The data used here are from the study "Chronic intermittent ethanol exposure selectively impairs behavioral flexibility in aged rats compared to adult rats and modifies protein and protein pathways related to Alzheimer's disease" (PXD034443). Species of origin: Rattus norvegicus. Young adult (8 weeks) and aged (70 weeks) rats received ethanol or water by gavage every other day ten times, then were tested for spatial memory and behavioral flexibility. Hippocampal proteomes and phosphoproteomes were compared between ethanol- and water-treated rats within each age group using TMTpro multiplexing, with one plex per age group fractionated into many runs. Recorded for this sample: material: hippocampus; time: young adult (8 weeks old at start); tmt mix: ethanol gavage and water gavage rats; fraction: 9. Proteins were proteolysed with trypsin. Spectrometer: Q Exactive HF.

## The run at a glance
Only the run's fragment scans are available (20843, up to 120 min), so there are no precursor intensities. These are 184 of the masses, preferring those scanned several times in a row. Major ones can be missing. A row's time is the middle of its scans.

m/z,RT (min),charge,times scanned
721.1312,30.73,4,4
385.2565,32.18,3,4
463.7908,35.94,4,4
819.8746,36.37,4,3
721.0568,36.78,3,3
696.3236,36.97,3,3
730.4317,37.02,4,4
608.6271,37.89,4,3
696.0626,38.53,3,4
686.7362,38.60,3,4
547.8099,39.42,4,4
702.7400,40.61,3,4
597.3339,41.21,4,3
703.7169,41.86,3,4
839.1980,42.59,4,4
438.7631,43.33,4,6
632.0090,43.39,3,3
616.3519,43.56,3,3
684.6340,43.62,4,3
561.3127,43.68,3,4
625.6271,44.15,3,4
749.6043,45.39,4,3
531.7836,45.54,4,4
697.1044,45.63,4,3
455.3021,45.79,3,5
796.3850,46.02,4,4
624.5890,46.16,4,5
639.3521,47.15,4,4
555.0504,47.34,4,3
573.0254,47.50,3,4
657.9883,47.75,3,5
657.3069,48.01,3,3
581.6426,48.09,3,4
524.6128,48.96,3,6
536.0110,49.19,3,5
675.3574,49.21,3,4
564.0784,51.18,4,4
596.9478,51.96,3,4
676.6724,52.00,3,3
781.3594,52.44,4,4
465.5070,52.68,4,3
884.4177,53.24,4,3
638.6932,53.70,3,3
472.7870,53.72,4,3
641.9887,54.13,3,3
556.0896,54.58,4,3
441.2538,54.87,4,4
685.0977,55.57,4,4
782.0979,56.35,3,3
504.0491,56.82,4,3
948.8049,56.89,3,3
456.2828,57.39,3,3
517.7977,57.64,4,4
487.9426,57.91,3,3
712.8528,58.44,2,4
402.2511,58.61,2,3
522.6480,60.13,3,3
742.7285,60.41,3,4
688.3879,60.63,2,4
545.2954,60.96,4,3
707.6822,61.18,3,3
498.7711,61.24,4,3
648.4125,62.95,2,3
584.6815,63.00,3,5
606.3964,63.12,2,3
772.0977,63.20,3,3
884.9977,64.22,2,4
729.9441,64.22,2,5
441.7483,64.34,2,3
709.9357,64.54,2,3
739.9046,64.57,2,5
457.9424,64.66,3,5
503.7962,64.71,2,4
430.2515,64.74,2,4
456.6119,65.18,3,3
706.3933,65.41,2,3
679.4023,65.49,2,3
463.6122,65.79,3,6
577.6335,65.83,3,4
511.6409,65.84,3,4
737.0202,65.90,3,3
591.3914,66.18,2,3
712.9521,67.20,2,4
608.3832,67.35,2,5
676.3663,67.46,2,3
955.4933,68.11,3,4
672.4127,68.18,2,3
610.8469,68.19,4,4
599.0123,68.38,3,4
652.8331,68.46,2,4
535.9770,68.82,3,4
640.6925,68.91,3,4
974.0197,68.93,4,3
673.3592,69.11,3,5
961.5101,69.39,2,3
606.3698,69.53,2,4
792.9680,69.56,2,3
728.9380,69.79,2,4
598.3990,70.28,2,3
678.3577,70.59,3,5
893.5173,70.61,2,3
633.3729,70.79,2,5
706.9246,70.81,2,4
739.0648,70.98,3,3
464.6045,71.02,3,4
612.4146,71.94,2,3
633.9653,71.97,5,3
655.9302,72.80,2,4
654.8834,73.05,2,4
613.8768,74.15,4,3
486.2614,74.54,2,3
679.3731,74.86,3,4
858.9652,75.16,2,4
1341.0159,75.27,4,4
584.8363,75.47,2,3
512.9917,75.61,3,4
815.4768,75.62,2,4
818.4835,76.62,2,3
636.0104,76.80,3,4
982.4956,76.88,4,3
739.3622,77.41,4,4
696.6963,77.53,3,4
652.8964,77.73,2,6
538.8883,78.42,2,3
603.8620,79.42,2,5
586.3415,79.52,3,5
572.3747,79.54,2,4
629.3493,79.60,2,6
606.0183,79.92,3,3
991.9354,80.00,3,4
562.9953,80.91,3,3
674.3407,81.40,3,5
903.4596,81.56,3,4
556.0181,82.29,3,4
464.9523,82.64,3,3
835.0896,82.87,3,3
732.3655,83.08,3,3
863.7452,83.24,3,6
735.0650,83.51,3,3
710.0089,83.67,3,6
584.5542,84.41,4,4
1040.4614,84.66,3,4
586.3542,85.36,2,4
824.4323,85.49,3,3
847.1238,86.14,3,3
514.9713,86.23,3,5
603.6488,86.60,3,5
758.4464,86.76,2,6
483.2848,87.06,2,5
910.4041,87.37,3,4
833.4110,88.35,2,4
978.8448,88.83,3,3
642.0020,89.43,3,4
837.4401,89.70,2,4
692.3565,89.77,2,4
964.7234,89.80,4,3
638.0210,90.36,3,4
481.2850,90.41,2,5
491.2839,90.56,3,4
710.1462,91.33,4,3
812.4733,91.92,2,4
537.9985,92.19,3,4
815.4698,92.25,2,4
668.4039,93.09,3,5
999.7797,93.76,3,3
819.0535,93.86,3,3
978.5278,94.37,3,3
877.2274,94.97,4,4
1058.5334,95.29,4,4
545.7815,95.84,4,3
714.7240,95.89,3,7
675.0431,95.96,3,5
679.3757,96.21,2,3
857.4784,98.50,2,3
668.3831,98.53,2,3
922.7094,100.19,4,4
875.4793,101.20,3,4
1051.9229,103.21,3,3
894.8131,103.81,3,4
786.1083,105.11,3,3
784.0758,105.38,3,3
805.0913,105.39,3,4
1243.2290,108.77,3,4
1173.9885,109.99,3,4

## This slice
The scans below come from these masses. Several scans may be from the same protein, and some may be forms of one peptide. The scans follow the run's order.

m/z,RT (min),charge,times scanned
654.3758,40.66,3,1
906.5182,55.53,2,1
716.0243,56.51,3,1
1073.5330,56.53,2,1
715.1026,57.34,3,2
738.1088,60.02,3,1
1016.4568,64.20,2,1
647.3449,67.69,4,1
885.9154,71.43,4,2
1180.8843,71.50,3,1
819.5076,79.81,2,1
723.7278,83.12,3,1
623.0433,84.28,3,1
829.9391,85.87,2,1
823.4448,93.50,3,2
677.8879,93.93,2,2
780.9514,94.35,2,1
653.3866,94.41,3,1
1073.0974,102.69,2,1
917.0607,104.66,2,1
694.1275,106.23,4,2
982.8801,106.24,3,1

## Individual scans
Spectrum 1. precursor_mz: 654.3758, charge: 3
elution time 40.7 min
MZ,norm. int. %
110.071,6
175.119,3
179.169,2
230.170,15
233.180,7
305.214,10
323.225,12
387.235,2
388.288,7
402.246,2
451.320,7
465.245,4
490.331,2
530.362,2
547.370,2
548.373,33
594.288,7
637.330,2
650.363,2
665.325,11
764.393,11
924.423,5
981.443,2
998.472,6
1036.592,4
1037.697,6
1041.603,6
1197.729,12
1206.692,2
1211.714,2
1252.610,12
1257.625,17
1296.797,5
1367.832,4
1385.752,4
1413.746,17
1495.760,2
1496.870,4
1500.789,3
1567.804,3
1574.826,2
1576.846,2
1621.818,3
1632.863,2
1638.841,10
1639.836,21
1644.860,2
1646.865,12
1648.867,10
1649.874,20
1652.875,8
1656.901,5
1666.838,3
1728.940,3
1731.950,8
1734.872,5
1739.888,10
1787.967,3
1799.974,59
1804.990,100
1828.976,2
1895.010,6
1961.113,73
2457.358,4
Annotation: {"451.320": "y(1)", "548.373": "y(2)", "1037.697": "y(4)", "1197.729": "y(5)", "1296.797": "y(6)", "1367.832": "y(7)", "1496.870": "y(8)", "465.245": "b(1)", "594.288": "b(2)", "665.325": "b(3)", "764.393": "b(4)", "924.423": "b(5)", "981.443": "b(6)", "1413.746": "b(7)", "530.362": "y(2)-H2O", "637.330": "a(3)", "1385.752": "a(7)", "1961.113": "p", "650.363": "internal-C[Carbamidomethyl]GK[TMTpro]", "305.214": "cleaved tag"}
Potential peptides:
#1 [TMTpro]-C[Carbamidomethyl]EAVC[Carbamidomethyl]GK[TMTpro]PK[TMTpro]	99%
From: Haptoglobin (Hp, P06866)

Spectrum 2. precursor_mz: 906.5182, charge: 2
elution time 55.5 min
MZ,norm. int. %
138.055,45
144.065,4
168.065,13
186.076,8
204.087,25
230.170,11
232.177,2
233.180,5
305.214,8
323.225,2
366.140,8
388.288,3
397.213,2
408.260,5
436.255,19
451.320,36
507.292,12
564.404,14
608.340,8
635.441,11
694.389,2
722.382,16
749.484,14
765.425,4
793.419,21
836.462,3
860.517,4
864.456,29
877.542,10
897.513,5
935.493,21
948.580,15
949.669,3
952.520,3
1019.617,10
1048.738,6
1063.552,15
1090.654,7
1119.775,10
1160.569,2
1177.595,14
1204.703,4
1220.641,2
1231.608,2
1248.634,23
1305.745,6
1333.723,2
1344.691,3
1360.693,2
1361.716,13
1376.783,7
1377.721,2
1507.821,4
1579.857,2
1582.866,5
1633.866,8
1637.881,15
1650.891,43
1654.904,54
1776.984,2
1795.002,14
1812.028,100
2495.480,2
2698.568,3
Annotation: {"451.320": "y(1)", "564.404": "y(2)", "635.441": "y(3)", "749.484": "y(4)", "877.542": "y(5)", "948.580": "y(6)", "1019.617": "y(7)", "1090.654": "y(8)", "1204.703": "y(9)", "1305.745": "y(10)", "1376.783": "y(11)", "436.255": "b(1)", "507.292": "b(2)", "608.340": "b(3)", "722.382": "b(4)", "793.419": "b(5)", "864.456": "b(6)", "935.493": "b(7)", "1063.552": "b(8)", "1177.595": "b(9)", "1248.634": "b(10)", "1361.716": "b(11)", "860.517": "y(5)-NH3", "1160.569": "b(9)-NH3", "1231.608": "b(10)-NH3", "1344.691": "b(11)-NH3", "408.260": "a(1)", "694.389": "a(4)", "765.425": "a(5)", "836.462": "a(6)", "1220.641": "a(10)", "1333.723": "a(11)", "897.513": "p-H2O^2", "1812.028": "p", "305.214": "cleaved tag"}
Potential peptides:
#1 [TMTpro]-MATNAAAQNAIK[TMTpro]	99%
From: Talin 1 (Tln1, G3V852)

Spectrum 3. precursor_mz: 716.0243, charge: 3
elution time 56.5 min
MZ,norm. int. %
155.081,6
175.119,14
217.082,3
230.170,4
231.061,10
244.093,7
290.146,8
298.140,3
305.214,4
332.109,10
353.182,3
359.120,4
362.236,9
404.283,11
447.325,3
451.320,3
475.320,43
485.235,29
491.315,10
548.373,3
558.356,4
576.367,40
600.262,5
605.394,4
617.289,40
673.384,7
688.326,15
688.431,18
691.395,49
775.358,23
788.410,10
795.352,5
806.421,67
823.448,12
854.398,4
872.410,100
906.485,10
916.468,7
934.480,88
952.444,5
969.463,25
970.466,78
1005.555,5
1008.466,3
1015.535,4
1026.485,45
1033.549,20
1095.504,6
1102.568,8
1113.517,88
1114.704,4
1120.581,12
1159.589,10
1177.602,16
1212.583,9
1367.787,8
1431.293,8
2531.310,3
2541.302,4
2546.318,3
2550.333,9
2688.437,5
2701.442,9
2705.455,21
Annotation: {"175.119": "y(1)", "290.146": "y(2)", "617.289": "y(5)", "688.326": "y(6)", "775.358": "y(7)", "872.410": "y(8)", "969.463": "y(9)", "485.235": "y(9)^2", "1026.485": "y(10)", "1113.517": "y(11)", "1212.583": "y(12)", "362.236": "b(1)", "475.320": "b(2)", "576.367": "b(3)", "691.395": "b(4)", "806.421": "b(5)", "934.480": "b(6)", "1033.549": "b(7)", "1120.581": "b(8)", "1177.602": "b(9)", "600.262": "y(5)-NH3", "854.398": "y(8)-H2O", "952.444": "y(9)-NH3", "1008.466": "y(10)-H2O", "1095.504": "y(11)-H2O", "558.356": "b(3)-H2O", "673.384": "b(4)-H2O", "788.410": "b(5)-H2O", "916.468": "b(6)-H2O", "1015.535": "b(7)-H2O", "1102.568": "b(8)-H2O", "1159.589": "b(9)-H2O", "447.325": "a(2)", "548.373": "a(3)", "906.485": "a(6)", "1005.555": "a(7)", "155.081": "internal-GP", "217.082": "internal-TD", "231.061": "internal-DD", "244.093": "internal-DQ", "332.109": "internal-TDD", "353.182": "internal-PPSA", "359.120": "internal-DDQ", "305.214": "cleaved tag"}
Potential peptides:
#1 [TMTpro]-GLTDDQVSGPPSAPTEDR	99%
From: RCG52996, isoform CRA_a (Tfg, Q6AYR1)

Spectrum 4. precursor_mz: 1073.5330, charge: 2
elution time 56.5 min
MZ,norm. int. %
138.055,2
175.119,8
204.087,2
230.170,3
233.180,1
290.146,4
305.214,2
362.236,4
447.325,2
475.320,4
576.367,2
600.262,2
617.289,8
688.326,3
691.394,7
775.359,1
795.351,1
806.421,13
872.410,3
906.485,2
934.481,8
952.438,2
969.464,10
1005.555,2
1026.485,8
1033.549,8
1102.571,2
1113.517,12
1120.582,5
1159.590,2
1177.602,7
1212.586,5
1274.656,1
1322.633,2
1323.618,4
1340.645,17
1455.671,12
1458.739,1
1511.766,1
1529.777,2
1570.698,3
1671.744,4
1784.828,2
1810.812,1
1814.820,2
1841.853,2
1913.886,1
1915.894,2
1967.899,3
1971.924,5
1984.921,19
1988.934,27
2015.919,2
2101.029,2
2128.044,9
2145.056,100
The same neutral mass as scan 3, in a different charge state and at about the same time. The peaks in common include scan 3's y(5), y(6), y(7), y(8), y(9), y(10), y(11) and y(12).
Annotation: {"175.119": "y(1)", "290.146": "y(2)", "617.289": "y(5)", "688.326": "y(6)", "775.359": "y(7)", "872.410": "y(8)", "969.464": "y(9)", "1026.485": "y(10)", "1113.517": "y(11)", "1212.586": "y(12)", "1340.645": "y(13)", "1455.671": "y(14)", "1570.698": "y(15)", "1671.744": "y(16)", "1784.828": "y(17)", "362.236": "b(1)", "475.320": "b(2)", "576.367": "b(3)", "691.394": "b(4)", "806.421": "b(5)", "934.481": "b(6)", "1033.549": "b(7)", "1120.582": "b(8)", "1177.602": "b(9)", "1274.656": "b(10)", "1458.739": "b(12)", "1529.777": "b(13)", "600.262": "y(5)-NH3", "952.438": "y(9)-NH3", "1322.633": "y(13)-H2O", "1323.618": "y(13)-NH3", "1102.571": "b(8)-H2O", "1159.590": "b(9)-H2O", "1511.766": "b(13)-H2O", "447.325": "a(2)", "906.485": "a(6)", "1005.555": "a(7)", "305.214": "cleaved tag"}
Potential peptides:
#1 [TMTpro]-GLTDDQVSGPPSAPTEDR	99%
From: RCG52996, isoform CRA_a (Tfg, Q6AYR1)

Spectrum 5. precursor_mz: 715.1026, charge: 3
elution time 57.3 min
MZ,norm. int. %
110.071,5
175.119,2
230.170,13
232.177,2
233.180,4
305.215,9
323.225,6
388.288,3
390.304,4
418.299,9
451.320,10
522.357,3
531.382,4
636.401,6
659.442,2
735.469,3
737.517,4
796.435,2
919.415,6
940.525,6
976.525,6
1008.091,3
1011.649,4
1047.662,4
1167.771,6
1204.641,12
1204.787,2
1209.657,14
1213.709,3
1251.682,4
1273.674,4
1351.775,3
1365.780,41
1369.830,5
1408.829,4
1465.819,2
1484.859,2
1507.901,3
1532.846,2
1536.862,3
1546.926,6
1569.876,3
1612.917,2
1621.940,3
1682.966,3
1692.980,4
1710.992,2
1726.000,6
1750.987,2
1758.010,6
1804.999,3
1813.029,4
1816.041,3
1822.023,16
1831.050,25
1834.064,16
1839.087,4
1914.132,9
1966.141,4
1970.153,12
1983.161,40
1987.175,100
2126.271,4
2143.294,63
Annotation: {"451.320": "y(1)", "522.357": "y(2)", "636.401": "y(3)", "735.469": "y(4)", "1167.771": "y(5)", "1369.830": "y(7)", "1484.859": "y(8)", "1612.917": "y(9)", "1726.000": "y(10)", "418.299": "b(1)", "531.382": "b(2)", "659.442": "b(3)", "976.525": "b(6)", "1408.829": "b(7)", "1507.901": "b(8)", "1621.940": "b(9)", "1692.980": "b(10)", "390.304": "a(1)", "2143.294": "p", "305.215": "cleaved tag"}
Potential peptides:
#1 [TMTpro]-IIQDSDK[TMTpro]VNAK[TMTpro]	90%
From: Dedicator of cytokinesis 11 (Dock11, A0A0G2JV16)

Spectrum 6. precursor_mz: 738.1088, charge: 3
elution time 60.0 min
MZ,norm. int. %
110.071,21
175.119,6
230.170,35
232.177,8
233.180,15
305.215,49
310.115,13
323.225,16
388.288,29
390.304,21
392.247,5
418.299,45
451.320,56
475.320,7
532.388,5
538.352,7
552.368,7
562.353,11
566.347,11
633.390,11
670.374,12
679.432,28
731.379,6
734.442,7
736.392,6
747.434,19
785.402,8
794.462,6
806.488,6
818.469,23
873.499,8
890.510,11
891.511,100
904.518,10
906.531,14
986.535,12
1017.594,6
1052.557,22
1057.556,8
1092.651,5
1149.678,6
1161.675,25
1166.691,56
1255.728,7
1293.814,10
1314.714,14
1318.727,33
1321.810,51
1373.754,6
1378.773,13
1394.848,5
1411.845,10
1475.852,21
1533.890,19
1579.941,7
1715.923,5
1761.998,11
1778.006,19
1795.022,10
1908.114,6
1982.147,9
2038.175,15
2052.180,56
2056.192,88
Annotation: {"451.320": "y(1)", "566.347": "y(2)", "679.432": "y(3)", "794.462": "y(4)", "891.511": "y(5)", "1394.848": "y(7)", "1579.941": "y(9)", "1795.022": "y(12)", "418.299": "b(1)", "475.320": "b(2)", "562.353": "b(3)", "633.390": "b(4)", "747.434": "b(5)", "818.469": "b(6)", "1321.810": "b(8)", "1533.890": "b(10)", "1761.998": "b(12)", "873.499": "y(5)-H2O", "1778.006": "y(12)-NH3", "390.304": "a(1)", "1293.814": "a(8)", "305.215": "cleaved tag"}
Potential peptides:
#1 [TMTpro]-IGSANAAK[TMTpro]PDLDK[TMTpro]	99%
From: Mitochondrial import receptor subunit TOM70 (Tomm70, Q75Q39)

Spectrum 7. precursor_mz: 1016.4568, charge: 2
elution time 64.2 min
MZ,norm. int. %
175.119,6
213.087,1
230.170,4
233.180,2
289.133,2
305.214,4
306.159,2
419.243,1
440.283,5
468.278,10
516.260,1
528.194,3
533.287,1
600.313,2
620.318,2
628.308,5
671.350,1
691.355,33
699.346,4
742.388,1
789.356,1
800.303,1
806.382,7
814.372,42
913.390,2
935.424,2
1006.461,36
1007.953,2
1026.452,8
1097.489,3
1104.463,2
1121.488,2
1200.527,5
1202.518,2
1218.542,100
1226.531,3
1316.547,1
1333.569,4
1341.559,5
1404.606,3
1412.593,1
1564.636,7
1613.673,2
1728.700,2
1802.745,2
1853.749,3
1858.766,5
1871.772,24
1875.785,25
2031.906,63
Annotation: {"175.119": "y(1)", "306.159": "y(2)", "419.243": "y(3)", "533.287": "y(4)", "620.318": "y(5)", "691.355": "y(6)", "806.382": "y(7)", "935.424": "y(8)", "1006.461": "y(9)", "1121.488": "y(10)", "1218.542": "y(11)", "1333.569": "y(12)", "1404.606": "y(13)", "1564.636": "y(14)", "468.278": "b(1)", "628.308": "b(2)", "699.346": "b(3)", "814.372": "b(4)", "1026.452": "b(6)", "1097.489": "b(7)", "1226.531": "b(8)", "1341.559": "b(9)", "1412.593": "b(10)", "1613.673": "b(12)", "289.133": "y(2)-NH3", "516.260": "y(4)-NH3", "789.356": "y(7)-NH3", "1104.463": "y(10)-NH3", "1200.527": "y(11)-H2O", "1316.547": "y(12)-NH3", "440.283": "a(1)", "600.313": "a(2)", "671.350": "a(3)", "2031.906": "p", "213.087": "internal-DP", "528.194": "internal-PDAED", "305.214": "cleaved tag"}
Potential peptides:
#1 [TMTpro]-YC[Carbamidomethyl]ADPDAEDASNIMR	99%
From: Calcium-activated potassium channel subunit alpha-1 (Kcnma1, Q62976)

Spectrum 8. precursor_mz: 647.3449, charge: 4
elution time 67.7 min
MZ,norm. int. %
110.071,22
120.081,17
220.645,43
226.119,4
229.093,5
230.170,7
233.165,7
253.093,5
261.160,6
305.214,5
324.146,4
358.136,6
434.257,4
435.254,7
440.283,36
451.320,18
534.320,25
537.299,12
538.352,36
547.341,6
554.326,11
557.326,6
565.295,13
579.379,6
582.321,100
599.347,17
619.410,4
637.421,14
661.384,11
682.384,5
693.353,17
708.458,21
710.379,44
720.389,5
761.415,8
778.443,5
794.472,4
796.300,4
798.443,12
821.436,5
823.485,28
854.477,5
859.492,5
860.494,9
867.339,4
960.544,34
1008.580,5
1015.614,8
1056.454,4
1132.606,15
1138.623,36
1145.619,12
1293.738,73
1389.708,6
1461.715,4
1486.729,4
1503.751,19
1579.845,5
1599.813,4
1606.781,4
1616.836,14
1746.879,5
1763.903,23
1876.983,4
Annotation: {"451.320": "y(1)", "538.352": "y(2)", "637.421": "y(3)", "708.458": "y(4)", "823.485": "y(5)", "960.544": "y(6)", "1389.708": "y(9)", "1503.751": "y(10)", "1616.836": "y(11)", "1876.983": "y(13)", "582.321": "b(2)", "710.379": "b(3)", "619.410": "y(3)-H2O", "1486.729": "y(10)-NH3", "1599.813": "y(11)-NH3", "565.295": "b(2)-NH3", "693.353": "b(3)-NH3", "440.283": "a(1)", "554.326": "a(2)", "682.384": "a(3)", "229.093": "internal-NN", "233.165": "internal-LF-CO", "253.093": "internal-HD", "261.160": "internal-LF", "324.146": "internal-WH", "358.136": "internal-NNE", "110.071": "imm H", "120.081": "imm F", "305.214": "cleaved tag"}
Potential peptides:
#1 [TMTpro]-YNQLFINNEWHDAVSK[TMTpro]	99%
From: Aldehyde dehydrogenase X, mitochondrial (Aldh1b1, Q66HF8)

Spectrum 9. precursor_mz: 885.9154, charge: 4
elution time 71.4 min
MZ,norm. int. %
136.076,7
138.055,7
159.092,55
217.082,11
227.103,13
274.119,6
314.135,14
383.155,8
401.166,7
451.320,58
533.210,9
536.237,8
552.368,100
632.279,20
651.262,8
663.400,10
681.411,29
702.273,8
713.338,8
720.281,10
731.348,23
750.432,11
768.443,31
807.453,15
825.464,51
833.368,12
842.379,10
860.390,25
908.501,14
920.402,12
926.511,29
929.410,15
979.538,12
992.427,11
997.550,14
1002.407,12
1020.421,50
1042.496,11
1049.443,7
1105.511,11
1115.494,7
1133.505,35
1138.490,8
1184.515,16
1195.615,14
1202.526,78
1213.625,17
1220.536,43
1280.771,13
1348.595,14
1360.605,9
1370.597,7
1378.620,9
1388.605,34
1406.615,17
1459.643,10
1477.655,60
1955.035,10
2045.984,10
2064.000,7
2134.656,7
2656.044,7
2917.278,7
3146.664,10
Annotation: {"451.320": "y(1)", "552.368": "y(2)", "681.411": "y(3)", "768.443": "y(4)", "825.464": "y(5)", "926.511": "y(6)", "997.550": "y(7)", "1213.625": "y(9)", "2064.000": "y(17)", "533.210": "b(4)", "632.279": "b(5)", "731.348": "b(6)", "860.390": "b(7)", "1020.421": "b(8)", "1133.505": "b(9)", "1220.536": "b(10)", "1406.615": "b(11)", "1477.655": "b(12)", "663.400": "y(3)-H2O", "750.432": "y(4)-H2O", "807.453": "y(5)-H2O", "908.501": "y(6)-H2O", "979.538": "y(7)-H2O", "1195.615": "y(9)-H2O", "2045.984": "y(17)-H2O", "713.338": "b(6)-H2O", "842.379": "b(7)-H2O", "1002.407": "b(8)-H2O", "1115.494": "b(9)-H2O", "1202.526": "b(10)-H2O", "1388.605": "b(11)-H2O", "1459.643": "b(12)-H2O", "992.427": "a(8)", "1105.511": "a(9)", "1378.620": "a(11)", "217.082": "internal-ES", "227.103": "internal-PE", "274.119": "internal-SW", "314.135": "internal-PES", "401.166": "internal-PESS", "651.262": "internal-PESSYS", "136.076": "imm Y", "159.092": "imm W"}
Potential peptides:
#1 EHEHVVEC[Carbamidomethyl]ISWAPESSYSSISEATGSETK[TMTpro]	99%
From: Platelet-activating factor acetylhydrolase IB subunit alpha (Pafah1b1, P63004)

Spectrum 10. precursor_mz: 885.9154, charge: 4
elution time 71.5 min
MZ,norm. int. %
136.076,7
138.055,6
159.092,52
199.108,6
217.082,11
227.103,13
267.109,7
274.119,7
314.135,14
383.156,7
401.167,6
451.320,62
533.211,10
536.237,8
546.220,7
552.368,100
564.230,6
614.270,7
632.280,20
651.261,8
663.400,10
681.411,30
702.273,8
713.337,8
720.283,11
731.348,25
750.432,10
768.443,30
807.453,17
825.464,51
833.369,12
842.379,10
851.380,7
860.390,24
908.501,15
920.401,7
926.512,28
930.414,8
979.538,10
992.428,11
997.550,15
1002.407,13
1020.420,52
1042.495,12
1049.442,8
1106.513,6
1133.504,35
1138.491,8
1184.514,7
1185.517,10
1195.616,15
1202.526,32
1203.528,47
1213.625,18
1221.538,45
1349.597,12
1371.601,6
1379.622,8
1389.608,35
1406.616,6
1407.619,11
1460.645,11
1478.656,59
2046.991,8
The same precursor as scan 9 and at about the same time. Recurring here: scan 9's y(1), y(2), y(3), y(4), y(5), y(6), y(7) and y(9).
Annotation: {"451.320": "y(1)", "552.368": "y(2)", "681.411": "y(3)", "768.443": "y(4)", "825.464": "y(5)", "926.512": "y(6)", "997.550": "y(7)", "1213.625": "y(9)", "267.109": "b(2)", "533.211": "b(4)", "632.280": "b(5)", "731.348": "b(6)", "860.390": "b(7)", "1020.420": "b(8)", "1133.504": "b(9)", "1406.616": "b(11)", "663.400": "y(3)-H2O", "750.432": "y(4)-H2O", "807.453": "y(5)-H2O", "908.501": "y(6)-H2O", "979.538": "y(7)-H2O", "1195.616": "y(9)-H2O", "614.270": "b(5)-H2O", "713.337": "b(6)-H2O", "842.379": "b(7)-H2O", "1002.407": "b(8)-H2O", "1202.526": "b(10)-H2O", "930.414": "b(16)-H2O^2", "1349.597": "b(24)-H2O^2", "992.428": "a(8)", "199.108": "internal-PE-CO", "217.082": "internal-ES", "227.103": "internal-PE", "274.119": "internal-SW", "314.135": "internal-PES", "401.167": "internal-PESS", "564.230": "internal-PESSY", "651.261": "internal-PESSYS", "136.076": "imm Y", "159.092": "imm W", "1203.528": "b(10)-H2O isotope", "1407.619": "b(11) isotope"}
Potential peptides:
#1 EHEHVVEC[Carbamidomethyl]ISWAPESSYSSISEATGSETK[TMTpro]	99%
From: Platelet-activating factor acetylhydrolase IB subunit alpha (Pafah1b1, P63004)

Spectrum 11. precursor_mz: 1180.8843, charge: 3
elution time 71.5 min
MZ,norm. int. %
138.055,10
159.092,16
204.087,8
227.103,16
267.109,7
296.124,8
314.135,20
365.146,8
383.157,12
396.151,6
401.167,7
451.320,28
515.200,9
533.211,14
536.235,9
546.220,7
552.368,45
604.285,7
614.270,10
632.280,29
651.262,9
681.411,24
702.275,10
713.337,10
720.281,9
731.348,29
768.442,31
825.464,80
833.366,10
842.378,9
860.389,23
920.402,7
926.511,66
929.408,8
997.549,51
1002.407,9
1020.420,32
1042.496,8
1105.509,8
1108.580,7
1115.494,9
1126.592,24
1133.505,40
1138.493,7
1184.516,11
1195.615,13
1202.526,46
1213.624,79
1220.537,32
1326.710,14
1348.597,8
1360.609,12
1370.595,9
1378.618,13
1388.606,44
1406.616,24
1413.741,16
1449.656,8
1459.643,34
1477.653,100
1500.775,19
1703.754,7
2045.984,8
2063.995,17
Same neutral mass as scan 9, in a different charge state and at about the same time. Shared peaks include that scan's y(2), y(3), y(4), y(5), y(6), y(7), y(9) and y(17).
Annotation: {"451.320": "y(1)", "552.368": "y(2)", "681.411": "y(3)", "768.442": "y(4)", "825.464": "y(5)", "926.511": "y(6)", "997.549": "y(7)", "1126.592": "y(8)", "1213.624": "y(9)", "1326.710": "y(10)", "1413.741": "y(11)", "1500.775": "y(12)", "2063.995": "y(17)", "267.109": "b(2)", "396.151": "b(3)", "533.211": "b(4)", "632.280": "b(5)", "731.348": "b(6)", "860.389": "b(7)", "1020.420": "b(8)", "1133.505": "b(9)", "1220.537": "b(10)", "1406.616": "b(11)", "1477.653": "b(12)", "1703.754": "b(14)", "1108.580": "y(8)-H2O", "1195.615": "y(9)-H2O", "2045.984": "y(17)-H2O", "515.200": "b(4)-H2O", "614.270": "b(5)-H2O", "713.337": "b(6)-H2O", "842.378": "b(7)-H2O", "1002.407": "b(8)-H2O", "1115.494": "b(9)-H2O", "1202.526": "b(10)-H2O", "1388.606": "b(11)-H2O", "1459.643": "b(12)-H2O", "604.285": "a(5)", "1105.509": "a(9)", "1378.618": "a(11)", "1449.656": "a(12)", "227.103": "internal-PE", "296.124": "internal-PES-H2O", "314.135": "internal-PES", "401.167": "internal-PESS", "651.262": "internal-PESSYS", "159.092": "imm W"}
Potential peptides:
#1 EHEHVVEC[Carbamidomethyl]ISWAPESSYSSISEATGSETK[TMTpro]	99%
From: Platelet-activating factor acetylhydrolase IB subunit alpha (Pafah1b1, P63004)

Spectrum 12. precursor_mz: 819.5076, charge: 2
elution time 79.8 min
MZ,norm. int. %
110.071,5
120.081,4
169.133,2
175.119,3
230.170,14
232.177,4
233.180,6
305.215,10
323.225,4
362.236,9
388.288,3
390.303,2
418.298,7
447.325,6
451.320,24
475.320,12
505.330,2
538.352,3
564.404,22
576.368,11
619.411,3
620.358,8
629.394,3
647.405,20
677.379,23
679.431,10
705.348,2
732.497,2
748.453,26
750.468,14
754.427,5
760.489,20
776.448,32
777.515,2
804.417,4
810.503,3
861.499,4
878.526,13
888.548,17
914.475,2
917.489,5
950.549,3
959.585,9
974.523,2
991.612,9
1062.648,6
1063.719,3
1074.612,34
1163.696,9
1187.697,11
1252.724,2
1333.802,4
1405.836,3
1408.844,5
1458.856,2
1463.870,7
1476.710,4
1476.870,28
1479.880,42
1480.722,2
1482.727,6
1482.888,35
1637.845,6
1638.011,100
Annotation: {"451.320": "y(1)", "564.404": "y(2)", "679.431": "y(3)", "750.468": "y(4)", "878.526": "y(5)", "991.612": "y(6)", "1062.648": "y(7)", "1163.696": "y(8)", "362.236": "b(1)", "475.320": "b(2)", "576.368": "b(3)", "647.405": "b(4)", "760.489": "b(5)", "888.548": "b(6)", "959.585": "b(7)", "1074.612": "b(8)", "1187.697": "b(9)", "861.499": "y(5)-NH3", "629.394": "b(4)-H2O", "447.325": "a(2)", "619.411": "a(4)", "732.497": "a(5)", "810.503": "p-H2O^2", "1638.011": "p", "305.215": "cleaved tag"}
Potential peptides:
#1 [TMTpro]-GITALQADIK[TMTpro]	99%
From: Polyribonucleotide nucleotidyltransferase 1, mitochondrial (Pnpt1, G3V6G7)

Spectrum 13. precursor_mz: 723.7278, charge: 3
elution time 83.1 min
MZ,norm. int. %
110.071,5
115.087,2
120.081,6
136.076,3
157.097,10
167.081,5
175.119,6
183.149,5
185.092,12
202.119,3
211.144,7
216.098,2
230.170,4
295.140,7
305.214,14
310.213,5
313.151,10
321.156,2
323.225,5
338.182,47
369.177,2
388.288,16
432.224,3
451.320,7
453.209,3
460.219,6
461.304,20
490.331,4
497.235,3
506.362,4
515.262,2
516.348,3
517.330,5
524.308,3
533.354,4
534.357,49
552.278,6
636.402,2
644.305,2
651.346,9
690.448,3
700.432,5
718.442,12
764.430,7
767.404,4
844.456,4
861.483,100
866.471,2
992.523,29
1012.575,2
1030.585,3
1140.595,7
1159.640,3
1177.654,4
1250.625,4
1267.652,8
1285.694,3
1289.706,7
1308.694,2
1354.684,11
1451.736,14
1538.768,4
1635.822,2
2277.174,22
Annotation: {"175.119": "y(1)", "338.182": "y(2)", "453.209": "y(3)", "552.278": "y(4)", "651.346": "y(5)", "764.430": "y(6)", "861.483": "y(7)", "992.523": "y(8)", "1267.652": "y(10)", "1354.684": "y(11)", "1451.736": "y(12)", "1538.768": "y(13)", "1635.822": "y(14)", "534.357": "b(2)", "718.442": "b(4)", "1030.585": "b(7)", "1177.654": "b(8)", "1308.694": "b(9)", "321.156": "y(2)-NH3", "844.456": "y(7)-NH3", "1250.625": "y(10)-NH3", "516.348": "b(2)-H2O", "517.330": "b(2)-NH3", "700.432": "b(4)-H2O", "1012.575": "b(7)-H2O", "1159.640": "b(8)-H2O", "506.362": "a(2)", "690.448": "a(4)", "157.097": "internal-PS-CO", "167.081": "internal-PS-H2O", "183.149": "internal-PL-CO", "185.092": "internal-PS", "211.144": "internal-PL", "216.098": "internal-SQ", "295.140": "internal-PSQ-H2O", "310.213": "internal-PLV", "313.151": "internal-PSQ", "369.177": "internal-PSPS", "460.219": "internal-PSQF", "497.235": "internal-PSPSQ", "524.308": "internal-PLVVD", "644.305": "internal-PSPSQF", "120.081": "imm F", "136.076": "imm Y", "305.214": "cleaved tag"}
Potential peptides:
#1 TK[TMTpro]PSPSQFMPLVVDYR	99%
From: Polyribonucleotide nucleotidyltransferase 1, mitochondrial (Pnpt1, G3V6G7)

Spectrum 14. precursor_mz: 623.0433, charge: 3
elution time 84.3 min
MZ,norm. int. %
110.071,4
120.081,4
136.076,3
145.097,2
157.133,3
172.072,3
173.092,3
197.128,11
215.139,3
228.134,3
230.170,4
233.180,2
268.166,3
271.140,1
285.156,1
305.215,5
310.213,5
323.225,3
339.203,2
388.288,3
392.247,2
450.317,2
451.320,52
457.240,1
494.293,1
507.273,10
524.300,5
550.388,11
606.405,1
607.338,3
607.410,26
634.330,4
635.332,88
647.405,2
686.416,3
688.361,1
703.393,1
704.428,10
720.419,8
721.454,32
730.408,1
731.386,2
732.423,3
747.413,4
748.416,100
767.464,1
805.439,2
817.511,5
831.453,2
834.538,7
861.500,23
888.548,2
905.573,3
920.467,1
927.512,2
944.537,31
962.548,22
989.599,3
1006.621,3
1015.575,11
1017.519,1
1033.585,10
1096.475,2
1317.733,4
Annotation: {"451.320": "y(1)", "550.388": "y(2)", "607.410": "y(3)", "721.454": "y(4)", "834.538": "y(5)", "905.573": "y(6)", "1006.621": "y(7)", "392.247": "b(1)", "507.273": "b(2)", "635.332": "b(3)", "748.416": "b(4)", "861.500": "b(5)", "962.548": "b(6)", "1033.585": "b(7)", "1317.733": "b(10)", "704.428": "y(4)-NH3", "817.511": "y(5)-NH3", "888.548": "y(6)-NH3", "989.599": "y(7)-NH3", "730.408": "b(4)-H2O", "731.386": "b(4)-NH3", "944.537": "b(6)-H2O", "1015.575": "b(7)-H2O", "607.338": "a(3)", "720.419": "a(4)", "145.097": "internal-TA-CO", "172.072": "internal-NG", "173.092": "internal-TA", "197.128": "internal-IT-H2O", "215.139": "internal-IT", "228.134": "internal-IN", "271.140": "internal-NGV", "285.156": "internal-ING", "305.215": "cleaved tag"}
Potential peptides:
#1 [TMTpro]-SDQIITAINGVK[TMTpro]	99%
From: Polyribonucleotide nucleotidyltransferase 1, mitochondrial (Pnpt1, G3V6G7)

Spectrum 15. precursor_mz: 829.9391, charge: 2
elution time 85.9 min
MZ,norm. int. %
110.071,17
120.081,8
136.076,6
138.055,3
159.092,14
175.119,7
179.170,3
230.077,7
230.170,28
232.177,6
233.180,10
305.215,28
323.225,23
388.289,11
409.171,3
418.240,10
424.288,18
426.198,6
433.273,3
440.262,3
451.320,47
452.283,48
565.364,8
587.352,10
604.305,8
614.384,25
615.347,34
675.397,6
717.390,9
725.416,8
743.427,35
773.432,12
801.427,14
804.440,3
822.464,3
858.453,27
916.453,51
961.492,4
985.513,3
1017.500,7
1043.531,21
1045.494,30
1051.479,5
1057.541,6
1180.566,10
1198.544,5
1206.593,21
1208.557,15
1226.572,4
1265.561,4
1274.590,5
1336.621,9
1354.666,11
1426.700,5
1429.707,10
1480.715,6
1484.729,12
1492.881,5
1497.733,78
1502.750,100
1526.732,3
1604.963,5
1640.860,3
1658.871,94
Annotation: {"451.320": "y(1)", "614.384": "y(2)", "743.427": "y(3)", "858.453": "y(4)", "604.305": "y(6)^2", "452.283": "b(1)", "615.347": "b(2)", "801.427": "b(3)", "916.453": "b(4)", "1045.494": "b(5)", "1208.557": "b(6)", "725.416": "y(3)-H2O", "424.288": "a(1)", "587.352": "a(2)", "773.432": "a(3)", "1017.500": "a(5)", "1180.566": "a(6)", "1658.871": "p", "120.081": "imm F", "136.076": "imm Y", "159.092": "imm W", "305.215": "cleaved tag"}
Potential peptides:
#1 [TMTpro]-FYWDEYK[TMTpro]	99%
From: E3 ubiquitin-protein ligase RNF123 (Rnf123, D3ZXK7)
Probably mixed in: [TMTpro]-QLEEETSPDGIMTEALPPAR, 3+, precursor 830.09. Ions: y(1) 175.119, y(4) 440.262, b(3) 675.397, b(4) 804.440, y(9) 985.513

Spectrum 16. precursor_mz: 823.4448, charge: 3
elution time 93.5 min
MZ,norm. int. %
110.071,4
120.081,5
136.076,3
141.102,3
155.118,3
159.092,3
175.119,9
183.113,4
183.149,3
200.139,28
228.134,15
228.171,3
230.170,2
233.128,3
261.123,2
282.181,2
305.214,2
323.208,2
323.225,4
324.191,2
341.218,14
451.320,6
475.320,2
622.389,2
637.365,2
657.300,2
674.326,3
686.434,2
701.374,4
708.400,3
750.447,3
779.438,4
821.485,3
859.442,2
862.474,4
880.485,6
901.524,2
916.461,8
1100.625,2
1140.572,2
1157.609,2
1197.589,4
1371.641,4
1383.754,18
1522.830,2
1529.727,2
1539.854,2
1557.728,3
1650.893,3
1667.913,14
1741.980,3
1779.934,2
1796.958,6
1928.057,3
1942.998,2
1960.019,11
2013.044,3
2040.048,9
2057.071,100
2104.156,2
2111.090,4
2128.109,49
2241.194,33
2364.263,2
Annotation: {"175.119": "y(1)", "686.434": "y(5)", "901.524": "y(7)", "1100.625": "y(9)", "1383.754": "y(11)", "1539.854": "y(12)", "1667.913": "y(13)", "1796.958": "y(14)", "1960.019": "y(15)", "2057.071": "y(16)", "2128.109": "y(17)", "2241.194": "y(18)", "228.134": "b(2)", "341.218": "b(3)", "1522.830": "y(12)-NH3", "1650.893": "y(13)-NH3", "1779.934": "y(14)-NH3", "1942.998": "y(15)-NH3", "2040.048": "y(16)-NH3", "2111.090": "y(17)-NH3", "323.208": "b(3)-H2O", "324.191": "b(3)-NH3", "200.139": "a(2)", "233.128": "internal-PY-CO", "261.123": "internal-PY", "282.181": "internal-LAP", "674.326": "internal-PYEQR", "136.076": "imm Y", "159.092": "imm W"}
Potential peptides:
#1 NLLAPYEQRPWAQTNWILVR	99%
From: E3 ubiquitin-protein ligase RNF123 (Rnf123, D3ZXK7)

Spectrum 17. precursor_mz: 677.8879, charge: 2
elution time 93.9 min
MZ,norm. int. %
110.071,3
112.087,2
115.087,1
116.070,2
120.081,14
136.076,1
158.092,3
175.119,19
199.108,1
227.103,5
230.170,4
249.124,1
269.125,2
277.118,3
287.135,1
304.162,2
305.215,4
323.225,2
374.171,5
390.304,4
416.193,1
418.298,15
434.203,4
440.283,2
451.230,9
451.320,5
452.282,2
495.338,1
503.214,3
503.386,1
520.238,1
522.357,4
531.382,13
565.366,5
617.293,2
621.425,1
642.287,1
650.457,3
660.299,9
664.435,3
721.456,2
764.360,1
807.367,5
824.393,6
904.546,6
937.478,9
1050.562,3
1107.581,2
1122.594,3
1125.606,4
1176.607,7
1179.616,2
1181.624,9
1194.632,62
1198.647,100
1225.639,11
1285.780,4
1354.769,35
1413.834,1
Annotation: {"175.119": "y(1)", "304.162": "y(2)", "451.230": "y(3)", "824.393": "y(6)", "937.478": "y(7)", "418.298": "b(1)", "531.382": "b(2)", "904.546": "b(5)", "158.092": "y(1)-NH3", "287.135": "y(2)-NH3", "434.203": "y(3)-NH3", "660.299": "y(5)-NH3", "807.367": "y(6)-NH3", "390.304": "a(1)", "503.386": "a(2)", "650.457": "a(3)", "1354.769": "p", "374.171": "internal-FPE", "503.214": "internal-PEFE", "112.087": "imm R-NH3", "120.081": "imm F", "305.215": "cleaved tag"}
Potential peptides:
#1 [TMTpro]-LIFPEFER	99%
From: Guanylate cyclase soluble subunit alpha-1 (Gucy1a1, P19686)

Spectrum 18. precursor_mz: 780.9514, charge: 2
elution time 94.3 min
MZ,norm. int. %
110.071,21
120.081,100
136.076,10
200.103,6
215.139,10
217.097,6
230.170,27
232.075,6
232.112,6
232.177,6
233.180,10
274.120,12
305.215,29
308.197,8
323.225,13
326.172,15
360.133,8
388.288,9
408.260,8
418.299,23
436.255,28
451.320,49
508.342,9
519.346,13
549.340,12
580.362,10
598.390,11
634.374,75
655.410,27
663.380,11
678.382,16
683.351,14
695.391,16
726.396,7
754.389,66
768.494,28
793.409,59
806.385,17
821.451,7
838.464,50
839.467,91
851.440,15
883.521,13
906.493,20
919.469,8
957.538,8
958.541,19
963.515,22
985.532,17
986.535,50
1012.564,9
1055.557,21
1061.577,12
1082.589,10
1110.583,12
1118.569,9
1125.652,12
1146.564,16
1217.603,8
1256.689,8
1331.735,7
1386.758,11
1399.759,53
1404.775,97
Annotation: {"451.320": "y(1)", "598.390": "y(2)", "655.410": "y(3)", "768.494": "y(4)", "883.521": "y(5)", "1012.564": "y(6)", "1125.652": "y(7)", "436.255": "b(1)", "549.340": "b(2)", "678.382": "b(3)", "793.409": "b(4)", "906.493": "b(5)", "963.515": "b(6)", "1110.583": "b(7)", "408.260": "a(1)", "1082.589": "a(7)", "120.081": "imm F", "305.215": "cleaved tag"}
Potential peptides:
#1 [TMTpro]-MLEDLGFK[TMTpro]	99%
From: RanBP-type and C3HC4-type zinc finger-containing protein 1 (Rbck1, Q62921)

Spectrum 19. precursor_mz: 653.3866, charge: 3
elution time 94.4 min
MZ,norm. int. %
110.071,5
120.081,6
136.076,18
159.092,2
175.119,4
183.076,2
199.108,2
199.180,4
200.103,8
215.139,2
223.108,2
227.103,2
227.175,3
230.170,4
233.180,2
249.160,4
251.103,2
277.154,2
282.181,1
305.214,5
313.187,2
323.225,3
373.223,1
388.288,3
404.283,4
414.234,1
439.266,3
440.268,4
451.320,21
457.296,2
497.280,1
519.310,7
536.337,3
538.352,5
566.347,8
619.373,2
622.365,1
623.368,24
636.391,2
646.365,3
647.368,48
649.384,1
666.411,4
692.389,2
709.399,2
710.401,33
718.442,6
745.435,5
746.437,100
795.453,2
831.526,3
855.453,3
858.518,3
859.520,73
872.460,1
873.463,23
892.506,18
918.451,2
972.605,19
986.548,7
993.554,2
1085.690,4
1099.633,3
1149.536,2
Annotation: {"451.320": "y(1)", "566.347": "y(2)", "623.368": "y(3)", "710.401": "y(4)", "873.463": "y(5)", "986.548": "y(6)", "1099.633": "y(7)", "404.283": "b(1)", "519.310": "b(2)", "647.368": "b(3)", "746.437": "b(4)", "859.520": "b(5)", "972.605": "b(6)", "1085.690": "b(7)", "692.389": "y(4)-H2O", "855.453": "y(5)-H2O", "619.373": "a(3)", "718.442": "a(4)", "831.526": "a(5)", "199.180": "internal-II-CO", "223.108": "internal-YS-CO", "227.175": "internal-II", "249.160": "internal-LY-CO", "251.103": "internal-YS", "277.154": "internal-LY", "136.076": "imm Y", "305.214": "cleaved tag"}
Potential peptides:
#1 [TMTpro]-VDQVIILYSGDK[TMTpro]	99%
From: Coxsackievirus and adenovirus receptor homolog (Cxadr, Q9R066)

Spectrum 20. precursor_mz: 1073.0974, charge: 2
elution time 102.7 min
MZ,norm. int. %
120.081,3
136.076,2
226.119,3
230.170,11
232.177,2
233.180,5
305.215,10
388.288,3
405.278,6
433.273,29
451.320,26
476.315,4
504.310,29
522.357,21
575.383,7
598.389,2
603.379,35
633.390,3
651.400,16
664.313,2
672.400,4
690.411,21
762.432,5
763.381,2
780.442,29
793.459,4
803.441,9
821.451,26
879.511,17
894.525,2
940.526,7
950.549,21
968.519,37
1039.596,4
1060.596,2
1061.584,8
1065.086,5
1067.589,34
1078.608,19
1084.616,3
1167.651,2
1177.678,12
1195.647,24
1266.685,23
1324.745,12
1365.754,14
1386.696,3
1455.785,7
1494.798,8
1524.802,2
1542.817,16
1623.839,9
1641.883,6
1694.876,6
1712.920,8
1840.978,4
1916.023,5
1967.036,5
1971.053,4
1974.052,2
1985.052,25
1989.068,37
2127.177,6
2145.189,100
Annotation: {"451.320": "y(1)", "522.357": "y(2)", "651.400": "y(3)", "780.442": "y(4)", "879.511": "y(5)", "950.549": "y(6)", "1078.608": "y(7)", "1177.678": "y(8)", "1324.745": "y(9)", "1455.785": "y(10)", "1542.817": "y(11)", "1641.883": "y(12)", "1712.920": "y(13)", "433.273": "b(1)", "504.310": "b(2)", "603.379": "b(3)", "690.411": "b(4)", "821.451": "b(5)", "968.519": "b(6)", "1067.589": "b(7)", "1195.647": "b(8)", "1266.685": "b(9)", "1365.754": "b(10)", "1494.798": "b(11)", "1623.839": "b(12)", "1694.876": "b(13)", "633.390": "y(3)-H2O", "762.432": "y(4)-H2O", "1060.596": "y(7)-H2O", "1061.584": "y(7)-NH3", "1524.802": "y(11)-H2O", "672.400": "b(4)-H2O", "803.441": "b(5)-H2O", "405.278": "a(1)", "476.315": "a(2)", "575.383": "a(3)", "793.459": "a(5)", "940.526": "a(6)", "1039.596": "a(7)", "1167.651": "a(8)", "2145.189": "p", "120.081": "imm F", "305.215": "cleaved tag"}
Potential peptides:
#1 [TMTpro]-QAVSMFVQAVEEAK[TMTpro]	99%
From: Alpha-aminoadipic semialdehyde dehydrogenase (Aldh7a1, Q64057)

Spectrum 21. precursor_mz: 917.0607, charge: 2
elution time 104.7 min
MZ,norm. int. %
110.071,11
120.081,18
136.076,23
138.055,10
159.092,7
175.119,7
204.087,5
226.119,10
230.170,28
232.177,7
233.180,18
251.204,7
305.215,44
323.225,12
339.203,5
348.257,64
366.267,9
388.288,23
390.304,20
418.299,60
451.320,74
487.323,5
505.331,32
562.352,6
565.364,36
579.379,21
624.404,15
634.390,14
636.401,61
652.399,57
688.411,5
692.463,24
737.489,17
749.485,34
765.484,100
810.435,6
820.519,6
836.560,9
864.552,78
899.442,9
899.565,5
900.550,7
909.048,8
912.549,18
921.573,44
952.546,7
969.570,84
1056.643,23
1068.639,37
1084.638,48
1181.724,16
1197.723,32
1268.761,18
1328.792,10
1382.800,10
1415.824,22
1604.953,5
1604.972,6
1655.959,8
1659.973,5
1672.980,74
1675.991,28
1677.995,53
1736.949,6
Annotation: {"451.320": "y(1)", "565.364": "y(2)", "636.401": "y(3)", "749.485": "y(4)", "912.549": "y(5)", "969.570": "y(6)", "1068.639": "y(7)", "1181.724": "y(8)", "1328.792": "y(9)", "1415.824": "y(10)", "418.299": "b(1)", "505.331": "b(2)", "652.399": "b(3)", "765.484": "b(4)", "864.552": "b(5)", "921.573": "b(6)", "1084.638": "b(7)", "1197.723": "b(8)", "1268.761": "b(9)", "1382.800": "b(10)", "952.546": "y(6)-NH3", "487.323": "b(2)-H2O", "634.390": "b(3)-H2O", "390.304": "a(1)", "624.404": "a(3)", "737.489": "a(4)", "836.560": "a(5)", "1056.643": "a(7)", "120.081": "imm F", "136.076": "imm Y", "305.215": "cleaved tag"}
Potential peptides:
#1 [TMTpro]-LSFLVGYIANK[TMTpro]	99%
From: Glutamine--tRNA ligase (Qars1, Q66H61)

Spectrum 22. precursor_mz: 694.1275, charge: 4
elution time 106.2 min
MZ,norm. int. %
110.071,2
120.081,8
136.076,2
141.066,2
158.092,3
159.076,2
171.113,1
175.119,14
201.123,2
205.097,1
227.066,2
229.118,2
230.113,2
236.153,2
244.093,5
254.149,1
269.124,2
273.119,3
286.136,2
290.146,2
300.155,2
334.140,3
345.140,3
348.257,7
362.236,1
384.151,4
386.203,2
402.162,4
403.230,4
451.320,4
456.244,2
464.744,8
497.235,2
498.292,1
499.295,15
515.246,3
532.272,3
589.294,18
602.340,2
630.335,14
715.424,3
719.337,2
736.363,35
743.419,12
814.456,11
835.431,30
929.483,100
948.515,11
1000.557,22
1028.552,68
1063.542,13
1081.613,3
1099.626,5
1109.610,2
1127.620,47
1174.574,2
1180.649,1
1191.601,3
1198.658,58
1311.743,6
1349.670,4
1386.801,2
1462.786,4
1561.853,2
Annotation: {"175.119": "y(1)", "290.146": "y(2)", "403.230": "y(3)", "532.272": "y(4)", "589.294": "y(5)", "736.363": "y(6)", "835.431": "y(7)", "948.515": "y(8)", "1063.542": "y(9)", "1191.601": "y(10)", "1349.670": "y(12)", "362.236": "b(1)", "499.295": "b(2)", "630.335": "b(3)", "743.419": "b(4)", "814.456": "b(5)", "929.483": "b(6)", "1028.552": "b(7)", "1127.620": "b(8)", "1198.658": "b(9)", "1311.743": "b(10)", "158.092": "y(1)-NH3", "273.119": "y(2)-NH3", "386.203": "y(3)-NH3", "515.246": "y(4)-NH3", "719.337": "y(6)-NH3", "1174.574": "y(10)-NH3", "456.244": "b(6)-H2O^2", "1109.610": "b(8)-H2O", "1180.649": "b(9)-H2O", "602.340": "a(3)", "715.424": "a(4)", "1000.557": "a(7)", "1099.626": "a(8)", "141.066": "internal-GT-H2O", "159.076": "internal-GT", "171.113": "internal-VA", "201.123": "internal-DI-CO", "205.097": "internal-FG", "229.118": "internal-DI", "230.113": "internal-TQ", "244.093": "internal-QD", "300.155": "internal-LAD", "334.140": "internal-FGE", "345.140": "internal-TQD", "402.162": "internal-GTQD", "110.071": "imm H", "120.081": "imm F"}
Potential peptides:
#1 [TMTpro]-GHMLADVVAIIGTQDIVFGEIDR	99%
From: NADH dehydrogenase [ubiquinone] iron-sulfur protein 2, mitochondrial (Ndufs2, Q641Y2)

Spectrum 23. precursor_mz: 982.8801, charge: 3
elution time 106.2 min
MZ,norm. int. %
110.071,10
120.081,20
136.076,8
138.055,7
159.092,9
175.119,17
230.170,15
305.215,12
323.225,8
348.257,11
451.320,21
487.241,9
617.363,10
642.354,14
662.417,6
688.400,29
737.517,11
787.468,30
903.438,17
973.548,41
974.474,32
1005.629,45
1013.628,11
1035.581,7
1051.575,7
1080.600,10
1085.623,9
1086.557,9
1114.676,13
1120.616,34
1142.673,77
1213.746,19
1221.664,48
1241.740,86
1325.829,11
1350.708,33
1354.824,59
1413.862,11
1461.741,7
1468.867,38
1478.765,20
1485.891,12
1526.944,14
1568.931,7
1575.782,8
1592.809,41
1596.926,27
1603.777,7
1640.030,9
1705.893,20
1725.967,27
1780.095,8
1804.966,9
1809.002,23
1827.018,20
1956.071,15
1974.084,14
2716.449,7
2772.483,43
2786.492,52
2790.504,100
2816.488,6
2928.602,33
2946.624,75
Annotation: {"175.119": "y(1)", "617.363": "y(5)", "688.400": "y(6)", "787.468": "y(7)", "973.548": "y(8)", "1120.616": "y(9)", "1221.664": "y(10)", "1350.708": "y(11)", "1478.765": "y(12)", "1592.809": "y(13)", "1705.893": "y(14)", "1804.966": "y(15)", "737.517": "b(1)", "1013.628": "b(3)", "1142.673": "b(4)", "1241.740": "b(5)", "1354.824": "b(6)", "1468.867": "b(7)", "1596.926": "b(8)", "1725.967": "b(9)", "1827.018": "b(10)", "1974.084": "b(11)", "1461.741": "y(12)-NH3", "1575.782": "y(13)-NH3", "1809.002": "b(10)-H2O", "1956.071": "b(11)-H2O", "1114.676": "a(4)", "1213.746": "a(5)", "1568.931": "a(8)", "2946.624": "p", "120.081": "imm F", "159.092": "imm W", "305.215": "cleaved tag"}
Potential peptides:
#1 [TMTpro]-K[TMTpro]FEEVINQETFWVASEILR	99%
From: Rap guanine nucleotide exchange factor 2 (Rapgef2, F1M386)

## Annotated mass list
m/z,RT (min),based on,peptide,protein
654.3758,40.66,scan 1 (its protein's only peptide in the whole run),[TMTpro]-C[Carbamidomethyl]EAVC[Carbamidomethyl]GK[TMTpro]PK[TMTpro],Hp (rests on one peptide)
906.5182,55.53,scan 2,[TMTpro]-MATNAAAQNAIK[TMTpro],Tln1
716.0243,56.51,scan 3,[TMTpro]-GLTDDQVSGPPSAPTEDR,Tfg
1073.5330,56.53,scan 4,[TMTpro]-GLTDDQVSGPPSAPTEDR,Tfg
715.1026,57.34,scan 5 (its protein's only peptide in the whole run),[TMTpro]-IIQDSDK[TMTpro]VNAK[TMTpro],Dock11 (rests on one peptide)
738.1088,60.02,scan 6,[TMTpro]-IGSANAAK[TMTpro]PDLDK[TMTpro],Tomm70
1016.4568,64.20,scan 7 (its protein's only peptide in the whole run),[TMTpro]-YC[Carbamidomethyl]ADPDAEDASNIMR,Kcnma1 (rests on one peptide)
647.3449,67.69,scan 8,[TMTpro]-YNQLFINNEWHDAVSK[TMTpro],Aldh1b1
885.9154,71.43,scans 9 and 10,EHEHVVEC[Carbamidomethyl]ISWAPESSYSSISEATGSETK[TMTpro],Pafah1b1
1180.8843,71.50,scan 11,EHEHVVEC[Carbamidomethyl]ISWAPESSYSSISEATGSETK[TMTpro],Pafah1b1
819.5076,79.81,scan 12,[TMTpro]-GITALQADIK[TMTpro],Pnpt1
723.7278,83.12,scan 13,TK[TMTpro]PSPSQFMPLVVDYR,Pnpt1
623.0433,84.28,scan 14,[TMTpro]-SDQIITAINGVK[TMTpro],Pnpt1
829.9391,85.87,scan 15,[TMTpro]-FYWDEYK[TMTpro],Rnf123
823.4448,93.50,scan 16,NLLAPYEQRPWAQTNWILVR,Rnf123
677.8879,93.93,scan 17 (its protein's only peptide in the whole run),[TMTpro]-LIFPEFER,Gucy1a1 (rests on one peptide)
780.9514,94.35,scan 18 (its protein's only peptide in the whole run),[TMTpro]-MLEDLGFK[TMTpro],Rbck1 (rests on one peptide)
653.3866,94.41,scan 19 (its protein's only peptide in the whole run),[TMTpro]-VDQVIILYSGDK[TMTpro],Cxadr (rests on one peptide)
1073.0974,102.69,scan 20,[TMTpro]-QAVSMFVQAVEEAK[TMTpro],Aldh7a1
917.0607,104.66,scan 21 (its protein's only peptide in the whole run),[TMTpro]-LSFLVGYIANK[TMTpro],Qars1 (rests on one peptide)
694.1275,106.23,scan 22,[TMTpro]-GHMLADVVAIIGTQDIVFGEIDR,Ndufs2
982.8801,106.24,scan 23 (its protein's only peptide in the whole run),[TMTpro]-K[TMTpro]FEEVINQETFWVASEILR,Rapgef2 (rests on one peptide)

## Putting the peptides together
- Scans 12, 13 and 14: 3 peptides of Polyribonucleotide nucleotidyltransferase 1, mitochondrial (Pnpt1, G3V6G7). These scans cover residues 88-103, 408-419 and 553-562 of its 784 residues.
- Scans 15 and 16: 2 peptides of E3 ubiquitin-protein ligase RNF123 (Rnf123, D3ZXK7). These scans cover residues 565-571 and 957-976 of its 1318 residues.